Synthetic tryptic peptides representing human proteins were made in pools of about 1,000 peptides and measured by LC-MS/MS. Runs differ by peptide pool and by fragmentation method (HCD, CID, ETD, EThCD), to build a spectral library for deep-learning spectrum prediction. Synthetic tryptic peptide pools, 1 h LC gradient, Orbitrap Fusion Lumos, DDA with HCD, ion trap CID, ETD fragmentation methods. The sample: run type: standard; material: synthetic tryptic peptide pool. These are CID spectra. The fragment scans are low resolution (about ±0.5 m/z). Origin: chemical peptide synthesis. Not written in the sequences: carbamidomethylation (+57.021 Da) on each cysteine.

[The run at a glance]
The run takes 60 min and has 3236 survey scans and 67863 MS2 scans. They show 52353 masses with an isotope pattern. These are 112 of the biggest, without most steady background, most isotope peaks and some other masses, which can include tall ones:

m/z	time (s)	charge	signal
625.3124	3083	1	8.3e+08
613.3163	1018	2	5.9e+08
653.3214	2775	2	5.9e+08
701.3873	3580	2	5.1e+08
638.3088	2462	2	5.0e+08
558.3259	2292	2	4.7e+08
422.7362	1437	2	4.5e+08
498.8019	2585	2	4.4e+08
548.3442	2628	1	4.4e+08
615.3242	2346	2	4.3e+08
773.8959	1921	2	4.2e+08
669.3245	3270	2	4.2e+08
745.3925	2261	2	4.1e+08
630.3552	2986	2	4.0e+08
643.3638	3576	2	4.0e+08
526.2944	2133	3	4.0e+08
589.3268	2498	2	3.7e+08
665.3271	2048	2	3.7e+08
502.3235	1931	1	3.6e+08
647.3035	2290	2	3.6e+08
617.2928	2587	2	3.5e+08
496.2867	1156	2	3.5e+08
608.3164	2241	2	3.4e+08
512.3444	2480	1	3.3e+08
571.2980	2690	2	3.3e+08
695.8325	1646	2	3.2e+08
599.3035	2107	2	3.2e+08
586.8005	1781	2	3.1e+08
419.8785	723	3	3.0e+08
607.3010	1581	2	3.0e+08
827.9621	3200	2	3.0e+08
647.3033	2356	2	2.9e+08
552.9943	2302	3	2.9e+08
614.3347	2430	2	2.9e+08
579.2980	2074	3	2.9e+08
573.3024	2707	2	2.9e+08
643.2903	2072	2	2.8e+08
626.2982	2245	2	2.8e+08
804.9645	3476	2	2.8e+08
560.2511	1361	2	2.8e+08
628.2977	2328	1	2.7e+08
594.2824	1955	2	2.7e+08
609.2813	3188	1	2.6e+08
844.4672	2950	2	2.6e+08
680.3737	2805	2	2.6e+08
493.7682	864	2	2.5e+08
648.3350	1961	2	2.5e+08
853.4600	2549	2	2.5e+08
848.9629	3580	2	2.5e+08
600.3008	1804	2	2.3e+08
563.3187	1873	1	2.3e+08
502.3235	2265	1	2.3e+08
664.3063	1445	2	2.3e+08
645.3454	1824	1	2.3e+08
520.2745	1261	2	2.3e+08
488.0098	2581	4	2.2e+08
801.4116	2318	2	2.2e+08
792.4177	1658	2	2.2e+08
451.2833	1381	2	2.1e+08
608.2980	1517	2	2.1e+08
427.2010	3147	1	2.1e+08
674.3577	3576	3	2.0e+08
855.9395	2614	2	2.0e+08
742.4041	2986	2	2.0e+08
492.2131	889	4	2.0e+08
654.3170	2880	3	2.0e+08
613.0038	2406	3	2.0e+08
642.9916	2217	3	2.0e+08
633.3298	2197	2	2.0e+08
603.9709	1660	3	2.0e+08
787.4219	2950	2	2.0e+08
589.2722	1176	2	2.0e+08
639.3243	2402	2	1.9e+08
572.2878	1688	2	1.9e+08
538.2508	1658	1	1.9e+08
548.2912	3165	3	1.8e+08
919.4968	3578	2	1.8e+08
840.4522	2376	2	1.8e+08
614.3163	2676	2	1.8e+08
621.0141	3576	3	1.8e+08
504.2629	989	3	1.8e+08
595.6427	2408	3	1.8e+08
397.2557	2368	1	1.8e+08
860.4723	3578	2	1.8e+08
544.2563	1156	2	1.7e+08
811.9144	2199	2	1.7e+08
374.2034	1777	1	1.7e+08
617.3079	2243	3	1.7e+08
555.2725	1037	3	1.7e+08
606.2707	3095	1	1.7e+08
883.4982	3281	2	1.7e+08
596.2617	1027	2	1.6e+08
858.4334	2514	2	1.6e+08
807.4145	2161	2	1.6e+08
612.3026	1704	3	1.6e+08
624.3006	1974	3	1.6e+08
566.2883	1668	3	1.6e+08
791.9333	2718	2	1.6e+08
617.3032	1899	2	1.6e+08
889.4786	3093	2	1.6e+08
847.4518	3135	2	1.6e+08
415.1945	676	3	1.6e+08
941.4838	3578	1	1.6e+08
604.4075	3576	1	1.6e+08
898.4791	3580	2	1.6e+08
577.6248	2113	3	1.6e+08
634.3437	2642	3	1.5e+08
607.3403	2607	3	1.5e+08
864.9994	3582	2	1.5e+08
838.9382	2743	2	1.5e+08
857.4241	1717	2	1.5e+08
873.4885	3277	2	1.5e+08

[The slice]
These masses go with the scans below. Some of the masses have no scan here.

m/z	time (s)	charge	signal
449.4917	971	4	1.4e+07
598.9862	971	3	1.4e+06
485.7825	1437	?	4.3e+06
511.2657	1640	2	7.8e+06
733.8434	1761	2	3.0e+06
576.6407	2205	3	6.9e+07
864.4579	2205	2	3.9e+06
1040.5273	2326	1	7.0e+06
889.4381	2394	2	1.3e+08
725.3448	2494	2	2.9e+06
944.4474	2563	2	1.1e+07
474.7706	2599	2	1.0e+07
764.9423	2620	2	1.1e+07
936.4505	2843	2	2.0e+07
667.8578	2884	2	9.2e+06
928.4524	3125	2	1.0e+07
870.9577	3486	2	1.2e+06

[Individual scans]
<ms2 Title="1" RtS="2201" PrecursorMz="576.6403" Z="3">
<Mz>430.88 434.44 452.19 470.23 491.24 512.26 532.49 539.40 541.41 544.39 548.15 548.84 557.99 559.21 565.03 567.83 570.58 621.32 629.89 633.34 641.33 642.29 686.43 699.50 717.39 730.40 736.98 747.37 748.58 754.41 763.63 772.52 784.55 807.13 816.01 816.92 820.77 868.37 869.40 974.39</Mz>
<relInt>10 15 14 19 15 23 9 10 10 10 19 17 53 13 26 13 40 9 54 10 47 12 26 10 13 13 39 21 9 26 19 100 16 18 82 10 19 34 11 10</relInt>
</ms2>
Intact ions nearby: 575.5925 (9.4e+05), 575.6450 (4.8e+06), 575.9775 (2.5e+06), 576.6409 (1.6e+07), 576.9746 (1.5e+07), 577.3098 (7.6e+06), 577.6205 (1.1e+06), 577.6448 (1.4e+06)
Ions assigned:
m/z 430.88: b8++
m/z 452.19: b5-H2O
m/z 470.23: b5
m/z 491.24: y8++
m/z 512.26: y4
m/z 544.39: b10++ or y14+++
m/z 570.58: prec-H2O+++
m/z 629.89: y10++
m/z 633.34: b6
m/z 641.33: y5
m/z 642.29: y5 isotope
m/z 686.43: y11++
m/z 736.98: y12++
m/z 747.37: b7
m/z 754.41: y6
m/z 772.52: y13++
m/z 816.01: y14++
m/z 868.37: y7
m/z 869.40: y7 isotope
m/z 974.39: b9
First choice: PSATIYNINIESHLR (very high, 99%)

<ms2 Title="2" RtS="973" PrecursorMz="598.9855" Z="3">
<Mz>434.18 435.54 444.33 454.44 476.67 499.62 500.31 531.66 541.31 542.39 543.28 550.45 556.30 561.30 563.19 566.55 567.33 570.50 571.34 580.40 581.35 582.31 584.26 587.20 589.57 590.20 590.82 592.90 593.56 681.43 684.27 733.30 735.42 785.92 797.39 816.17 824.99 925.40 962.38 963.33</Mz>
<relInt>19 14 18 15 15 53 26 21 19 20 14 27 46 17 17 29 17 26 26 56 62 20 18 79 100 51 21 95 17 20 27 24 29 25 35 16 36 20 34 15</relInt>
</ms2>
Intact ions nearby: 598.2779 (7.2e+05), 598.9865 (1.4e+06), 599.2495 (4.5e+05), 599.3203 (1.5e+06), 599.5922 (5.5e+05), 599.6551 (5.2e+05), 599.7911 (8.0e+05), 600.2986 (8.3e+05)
Ions assigned:
m/z 434.18: y4
m/z 499.62: b9++
m/z 531.66: y9++
m/z 556.30: b10++
m/z 571.34: y5
m/z 592.90: prec-H2O+++
m/z 681.43: b12++
m/z 684.27: y6
m/z 733.30: b7
m/z 797.39: y7
m/z 824.99: b15++
m/z 925.40: y8
First choice: RSSSLTTHQIIHTGEK (very high, 99%)

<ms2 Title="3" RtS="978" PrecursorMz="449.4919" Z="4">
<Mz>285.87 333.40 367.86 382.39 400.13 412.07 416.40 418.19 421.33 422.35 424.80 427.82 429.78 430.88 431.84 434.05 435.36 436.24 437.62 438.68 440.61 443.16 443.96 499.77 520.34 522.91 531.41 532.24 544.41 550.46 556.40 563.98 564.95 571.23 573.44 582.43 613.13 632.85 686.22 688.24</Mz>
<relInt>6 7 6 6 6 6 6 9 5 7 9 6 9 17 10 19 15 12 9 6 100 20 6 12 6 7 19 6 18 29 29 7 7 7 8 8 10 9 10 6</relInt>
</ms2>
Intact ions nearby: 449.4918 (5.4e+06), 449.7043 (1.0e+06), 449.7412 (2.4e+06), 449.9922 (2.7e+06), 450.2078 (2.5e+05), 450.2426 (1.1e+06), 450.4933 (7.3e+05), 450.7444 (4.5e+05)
Same neutral mass as scan 2, in a different charge state and at about the same time. Recurring here: that scan's b9++, b10++, y4 and y5.
Ions assigned:
m/z 418.19: b4
m/z 434.05: y4
m/z 499.77: b9++
m/z 531.41: b5
m/z 532.24: b5 isotope
m/z 550.46: b15+++
m/z 556.40: b10++
m/z 571.23: y5
m/z 582.43: y10++
m/z 613.13: b11++
m/z 632.85: y11++
First choice: RSSSLTTHQIIHTGEK (very high, 99%)

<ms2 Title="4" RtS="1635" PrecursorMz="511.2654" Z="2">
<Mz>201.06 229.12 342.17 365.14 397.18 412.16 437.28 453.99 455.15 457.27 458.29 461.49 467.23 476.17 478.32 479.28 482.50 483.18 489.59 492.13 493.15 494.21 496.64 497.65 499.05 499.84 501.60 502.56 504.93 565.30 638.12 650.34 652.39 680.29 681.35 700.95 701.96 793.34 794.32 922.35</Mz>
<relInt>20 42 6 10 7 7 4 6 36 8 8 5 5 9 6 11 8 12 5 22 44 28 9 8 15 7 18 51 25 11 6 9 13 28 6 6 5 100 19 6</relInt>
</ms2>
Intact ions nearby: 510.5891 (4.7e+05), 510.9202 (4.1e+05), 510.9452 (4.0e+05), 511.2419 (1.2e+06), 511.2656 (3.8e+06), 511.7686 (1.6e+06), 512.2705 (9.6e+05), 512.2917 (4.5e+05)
Ions assigned:
m/z 201.06: a2
m/z 229.12: b2
m/z 342.17: b3
m/z 365.14: y3
m/z 397.18: y7++
m/z 457.27: b4
m/z 478.32: y4
m/z 502.56: prec-H2O++
m/z 565.30: y5
m/z 680.29: y6
m/z 681.35: y6 isotope
m/z 793.34: y7
m/z 794.32: y7 isotope
m/z 922.35: y8
First choice: VELDSIAM[Oxidation]K (very high, 99%)

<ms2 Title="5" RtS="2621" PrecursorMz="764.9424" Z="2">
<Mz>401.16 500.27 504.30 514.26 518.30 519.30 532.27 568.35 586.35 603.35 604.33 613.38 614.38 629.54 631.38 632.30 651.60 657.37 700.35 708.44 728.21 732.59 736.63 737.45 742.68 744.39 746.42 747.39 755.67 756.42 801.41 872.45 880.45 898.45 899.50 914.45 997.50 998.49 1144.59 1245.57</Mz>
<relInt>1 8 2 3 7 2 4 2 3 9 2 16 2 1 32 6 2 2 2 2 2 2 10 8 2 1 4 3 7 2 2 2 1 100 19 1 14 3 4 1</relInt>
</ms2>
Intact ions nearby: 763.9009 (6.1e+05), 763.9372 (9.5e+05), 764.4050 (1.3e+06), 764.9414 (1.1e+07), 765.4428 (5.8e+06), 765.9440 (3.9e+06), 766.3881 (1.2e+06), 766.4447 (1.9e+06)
Ions assigned:
m/z 514.26: b5-H2O
m/z 532.27: b5
m/z 603.35: a6
m/z 613.38: b6-H2O
m/z 614.38: b6-H2O isotope
m/z 631.38: b6
m/z 632.30: b6 isotope
m/z 657.37: y6
m/z 872.45: b9
m/z 880.45: y9-H2O
m/z 898.45: y9
m/z 899.50: y9 isotope
m/z 997.50: y10
m/z 998.49: y10 isotope
m/z 1144.59: y11
First choice: LGITFVPGSPQLTAK (very high, 99%)

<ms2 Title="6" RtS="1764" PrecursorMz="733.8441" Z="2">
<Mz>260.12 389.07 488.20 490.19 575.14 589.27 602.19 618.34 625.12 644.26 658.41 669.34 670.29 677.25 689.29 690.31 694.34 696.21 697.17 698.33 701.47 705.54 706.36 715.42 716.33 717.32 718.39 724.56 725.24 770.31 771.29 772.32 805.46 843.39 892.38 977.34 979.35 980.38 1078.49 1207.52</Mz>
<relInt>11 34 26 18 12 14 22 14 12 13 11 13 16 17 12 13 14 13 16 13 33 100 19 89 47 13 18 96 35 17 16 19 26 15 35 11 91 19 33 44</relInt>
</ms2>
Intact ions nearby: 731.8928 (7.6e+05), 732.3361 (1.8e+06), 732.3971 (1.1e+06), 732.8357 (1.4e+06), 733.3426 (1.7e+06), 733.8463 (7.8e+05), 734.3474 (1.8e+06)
Ions assigned:
m/z 389.07: b3
m/z 488.20: b4
m/z 490.19: y4
m/z 575.14: b5
m/z 589.27: y5
m/z 644.26: b6-H2O
m/z 718.39: y6
m/z 724.56: prec-H2O++
m/z 805.46: y7
m/z 892.38: y8
m/z 977.34: b9
m/z 979.35: y9
m/z 980.38: y9 isotope
m/z 1078.49: y10
First choice: VECVSSSEVDSLR (high, 95%)

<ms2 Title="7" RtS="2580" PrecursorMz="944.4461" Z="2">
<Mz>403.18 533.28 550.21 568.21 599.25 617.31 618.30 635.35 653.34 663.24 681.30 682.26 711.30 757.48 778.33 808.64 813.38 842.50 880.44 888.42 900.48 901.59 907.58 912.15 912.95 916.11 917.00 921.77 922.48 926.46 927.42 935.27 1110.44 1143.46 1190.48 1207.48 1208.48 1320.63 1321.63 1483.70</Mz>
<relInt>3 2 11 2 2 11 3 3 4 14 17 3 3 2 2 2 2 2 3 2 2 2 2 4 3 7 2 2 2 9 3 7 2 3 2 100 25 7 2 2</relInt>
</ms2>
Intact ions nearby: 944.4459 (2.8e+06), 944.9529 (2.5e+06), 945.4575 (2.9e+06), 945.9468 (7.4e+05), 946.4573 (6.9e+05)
Ions assigned:
m/z 550.21: b5-H2O
m/z 568.21: b5
m/z 653.34: a6
m/z 663.24: b6-H2O
m/z 681.30: b6
m/z 682.26: b6 isotope
m/z 778.33: b7
m/z 916.11: y15++
m/z 1207.48: y10
m/z 1208.48: y10 isotope
m/z 1320.63: y11
m/z 1321.63: y11 isotope
First choice: GM[Oxidation]LSYIPPEM[Oxidation]FLESNK (high, 90%)

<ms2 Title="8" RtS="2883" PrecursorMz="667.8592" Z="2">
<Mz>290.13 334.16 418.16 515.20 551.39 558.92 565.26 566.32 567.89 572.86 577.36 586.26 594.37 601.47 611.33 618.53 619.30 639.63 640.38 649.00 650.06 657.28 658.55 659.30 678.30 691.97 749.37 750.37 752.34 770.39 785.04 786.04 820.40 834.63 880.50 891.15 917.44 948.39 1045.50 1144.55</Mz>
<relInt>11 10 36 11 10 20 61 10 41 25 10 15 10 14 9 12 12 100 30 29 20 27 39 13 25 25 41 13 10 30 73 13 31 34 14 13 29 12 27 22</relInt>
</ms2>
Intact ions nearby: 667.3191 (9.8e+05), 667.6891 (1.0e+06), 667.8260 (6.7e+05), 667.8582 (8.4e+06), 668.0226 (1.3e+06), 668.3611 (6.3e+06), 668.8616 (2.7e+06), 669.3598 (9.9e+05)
Ions assigned:
m/z 290.13: y3
m/z 418.16: y4
m/z 515.20: b4
m/z 558.92: y10-H2O++
m/z 565.26: y5
m/z 566.32: y5 isotope
m/z 567.89: y10++
m/z 572.86: b10++
m/z 586.26: b5
m/z 601.47: b11++
m/z 611.33: y11++
m/z 657.28: b6
m/z 658.55: prec-H2O++
m/z 678.30: y6
m/z 749.37: y7
m/z 750.37: y7 isotope
m/z 752.34: b7-H2O
m/z 770.39: b7
m/z 820.40: y8
m/z 917.44: b8
m/z 948.39: y9
m/z 1045.50: b9
m/z 1144.55: b10
First choice: ISWQAAIFKVGD (very high, 99%)

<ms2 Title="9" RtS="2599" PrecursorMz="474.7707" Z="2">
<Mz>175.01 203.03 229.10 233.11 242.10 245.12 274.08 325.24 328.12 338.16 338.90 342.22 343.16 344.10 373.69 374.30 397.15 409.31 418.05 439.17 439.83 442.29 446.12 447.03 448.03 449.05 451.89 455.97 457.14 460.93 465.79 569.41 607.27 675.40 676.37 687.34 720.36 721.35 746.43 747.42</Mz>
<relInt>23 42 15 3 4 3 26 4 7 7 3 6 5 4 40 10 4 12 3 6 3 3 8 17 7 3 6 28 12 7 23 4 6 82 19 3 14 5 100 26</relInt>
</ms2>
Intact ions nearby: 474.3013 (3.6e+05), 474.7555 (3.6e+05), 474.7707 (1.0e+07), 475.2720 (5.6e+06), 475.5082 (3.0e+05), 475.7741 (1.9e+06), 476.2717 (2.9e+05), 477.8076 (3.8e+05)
Ions assigned:
m/z 175.01: a2
m/z 203.03: b2
m/z 229.10: y2
m/z 274.08: b3
m/z 325.24: y3-NH3
m/z 338.16: y6++
m/z 342.22: y3
m/z 373.69: y7++
m/z 409.31: b8++
m/z 442.29: a5
m/z 465.79: prec-H2O++
m/z 607.27: b6
m/z 675.40: y6
m/z 676.37: y6 isotope
m/z 720.36: b7
m/z 721.35: b7 isotope
m/z 746.43: y7
m/z 747.42: y7 isotope
First choice: AMAPVHLPL (very high, 99%)

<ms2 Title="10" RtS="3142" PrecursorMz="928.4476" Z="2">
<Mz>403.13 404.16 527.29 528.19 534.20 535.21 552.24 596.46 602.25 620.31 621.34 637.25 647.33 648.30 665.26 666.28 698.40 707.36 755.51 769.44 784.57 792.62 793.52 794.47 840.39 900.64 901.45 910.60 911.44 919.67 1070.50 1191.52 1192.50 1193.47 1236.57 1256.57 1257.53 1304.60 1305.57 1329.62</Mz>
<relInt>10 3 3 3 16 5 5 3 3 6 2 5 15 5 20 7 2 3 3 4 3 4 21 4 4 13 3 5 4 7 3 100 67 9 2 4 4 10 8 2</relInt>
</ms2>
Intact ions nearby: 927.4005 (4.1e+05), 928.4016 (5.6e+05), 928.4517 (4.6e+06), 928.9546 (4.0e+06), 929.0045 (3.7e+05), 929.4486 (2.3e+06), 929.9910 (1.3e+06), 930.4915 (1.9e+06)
Ions assigned:
m/z 534.20: b5-H2O
m/z 535.21: b5-H2O isotope
m/z 552.24: b5
m/z 596.46: y10++
m/z 637.25: a6
m/z 647.33: b6-H2O
m/z 648.30: b6-H2O isotope
m/z 665.26: b6
m/z 666.28: b6 isotope
m/z 1191.52: y10
m/z 1192.50: y10 isotope
m/z 1304.60: y11
m/z 1305.57: y11 isotope
First choice: GMLSYIPPEMFLESNK (low, 60%); or other (low, 40%)

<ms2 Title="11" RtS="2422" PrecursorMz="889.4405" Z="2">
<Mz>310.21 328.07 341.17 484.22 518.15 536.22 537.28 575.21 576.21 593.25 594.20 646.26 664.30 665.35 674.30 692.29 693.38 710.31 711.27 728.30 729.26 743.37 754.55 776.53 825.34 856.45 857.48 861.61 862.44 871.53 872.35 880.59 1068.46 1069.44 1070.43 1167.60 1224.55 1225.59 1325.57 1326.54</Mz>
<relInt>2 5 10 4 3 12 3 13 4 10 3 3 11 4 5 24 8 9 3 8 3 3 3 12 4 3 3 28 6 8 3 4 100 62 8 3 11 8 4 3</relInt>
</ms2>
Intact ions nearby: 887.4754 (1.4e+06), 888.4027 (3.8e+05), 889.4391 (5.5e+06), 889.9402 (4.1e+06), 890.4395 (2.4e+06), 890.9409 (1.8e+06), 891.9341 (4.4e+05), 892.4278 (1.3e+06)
Ions assigned:
m/z 341.17: y3
m/z 536.22: b5-H2O
m/z 537.28: b5-H2O isotope
m/z 575.21: y10-H2O++
m/z 593.25: b6-H2O
m/z 692.29: b7-H2O
m/z 693.38: b7-H2O isotope
m/z 710.31: b7
m/z 711.27: b7 isotope
m/z 743.37: y6
m/z 776.53: y14++
m/z 856.45: y7
m/z 880.59: prec-H2O++
m/z 1068.46: y9
m/z 1069.44: y9 isotope
m/z 1167.60: y10
m/z 1224.55: y11
m/z 1225.59: y11 isotope
m/z 1325.57: y12
m/z 1326.54: y12 isotope
First choice: EPPETGVPDLCLEPPK (very high, 99%)

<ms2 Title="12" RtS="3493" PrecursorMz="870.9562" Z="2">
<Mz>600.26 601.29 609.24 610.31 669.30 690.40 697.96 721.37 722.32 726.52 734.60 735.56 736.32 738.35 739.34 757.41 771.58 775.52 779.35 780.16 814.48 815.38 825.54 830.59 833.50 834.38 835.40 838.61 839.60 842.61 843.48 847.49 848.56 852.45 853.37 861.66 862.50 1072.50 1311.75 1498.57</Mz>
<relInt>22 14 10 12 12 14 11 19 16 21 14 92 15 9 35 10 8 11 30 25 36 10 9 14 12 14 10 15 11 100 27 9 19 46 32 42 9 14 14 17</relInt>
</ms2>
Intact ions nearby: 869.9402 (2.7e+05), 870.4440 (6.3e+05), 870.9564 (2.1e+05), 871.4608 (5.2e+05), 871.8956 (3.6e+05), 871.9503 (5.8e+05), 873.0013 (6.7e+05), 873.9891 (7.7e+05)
Ions assigned: no ion series assigned
First choice: no reliable match

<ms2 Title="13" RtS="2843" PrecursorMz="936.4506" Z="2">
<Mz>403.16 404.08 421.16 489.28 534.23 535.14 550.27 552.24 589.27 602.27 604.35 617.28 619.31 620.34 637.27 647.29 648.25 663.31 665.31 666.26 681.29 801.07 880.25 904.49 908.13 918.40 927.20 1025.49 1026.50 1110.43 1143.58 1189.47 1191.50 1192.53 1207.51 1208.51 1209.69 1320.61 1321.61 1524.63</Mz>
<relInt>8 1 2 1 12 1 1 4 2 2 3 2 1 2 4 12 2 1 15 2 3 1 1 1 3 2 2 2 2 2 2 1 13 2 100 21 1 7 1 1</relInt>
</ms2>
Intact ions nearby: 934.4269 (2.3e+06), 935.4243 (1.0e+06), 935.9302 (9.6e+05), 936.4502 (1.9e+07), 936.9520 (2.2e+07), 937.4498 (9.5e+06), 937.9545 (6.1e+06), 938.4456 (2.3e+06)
Compared with scan 7, the neutral mass is about 15.99 Da lighter. Shared peaks include that scan's y10 and y11. Shifted by that mass, divided by the ion's charge: that scan's b5 to 552.24, b6 to 665.31, y15++ to 908.13.
Ions assigned:
m/z 534.23: b5-H2O
m/z 535.14: b5-H2O isotope
m/z 552.24: b5
m/z 604.35: y10++
m/z 637.27: a6
m/z 647.29: b6-H2O
m/z 648.25: b6-H2O isotope
m/z 665.31: b6
m/z 666.26: b6 isotope
m/z 908.13: y15++
m/z 1207.51: y10
m/z 1208.51: y10 isotope
m/z 1320.61: y11
m/z 1321.61: y11 isotope
m/z 1524.63: b13
First choice: GMLSYIPPEM[Oxidation]FLESNK (high, 90%)

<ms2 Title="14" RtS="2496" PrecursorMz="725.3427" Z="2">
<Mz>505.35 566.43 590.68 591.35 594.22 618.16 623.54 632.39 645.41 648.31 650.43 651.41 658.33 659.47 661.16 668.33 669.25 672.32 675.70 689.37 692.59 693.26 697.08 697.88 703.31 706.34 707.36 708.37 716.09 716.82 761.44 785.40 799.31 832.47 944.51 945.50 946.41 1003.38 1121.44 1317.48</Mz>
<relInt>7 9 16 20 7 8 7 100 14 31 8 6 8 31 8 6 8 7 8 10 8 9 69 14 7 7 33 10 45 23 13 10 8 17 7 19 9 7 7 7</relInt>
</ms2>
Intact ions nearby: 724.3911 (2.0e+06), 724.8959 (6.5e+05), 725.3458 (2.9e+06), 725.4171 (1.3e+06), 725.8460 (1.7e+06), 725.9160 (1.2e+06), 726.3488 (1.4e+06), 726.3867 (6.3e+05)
Ions assigned:
m/z 632.39: y11++
m/z 659.47: b12++
m/z 675.70: y12++
m/z 716.09: prec-H2O++
m/z 799.31: y7
m/z 1003.38: y9
m/z 1121.44: b10
m/z 1317.48: b12
First choice: VSPYGFFAHDPVN (very high, 99%)

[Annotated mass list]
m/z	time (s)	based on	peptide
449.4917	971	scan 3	RSSSLTTHQIIHTGEK
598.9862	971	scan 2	RSSSLTTHQIIHTGEK
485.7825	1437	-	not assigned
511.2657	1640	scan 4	VELDSIAM[Oxidation]K
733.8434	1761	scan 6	VECVSSSEVDSLR
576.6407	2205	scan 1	PSATIYNINIESHLR
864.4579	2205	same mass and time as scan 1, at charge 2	PSATIYNINIESHLR
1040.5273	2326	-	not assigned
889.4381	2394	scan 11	EPPETGVPDLCLEPPK
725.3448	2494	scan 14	VSPYGFFAHDPVN
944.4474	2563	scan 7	GM[Oxidation]LSYIPPEM[Oxidation]FLESNK
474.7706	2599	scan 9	AMAPVHLPL
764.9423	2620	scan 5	LGITFVPGSPQLTAK
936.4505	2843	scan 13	GMLSYIPPEM[Oxidation]FLESNK
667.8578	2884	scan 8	ISWQAAIFKVGD
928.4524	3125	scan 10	GMLSYIPPEMFLESNK (uncertain)
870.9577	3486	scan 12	not assigned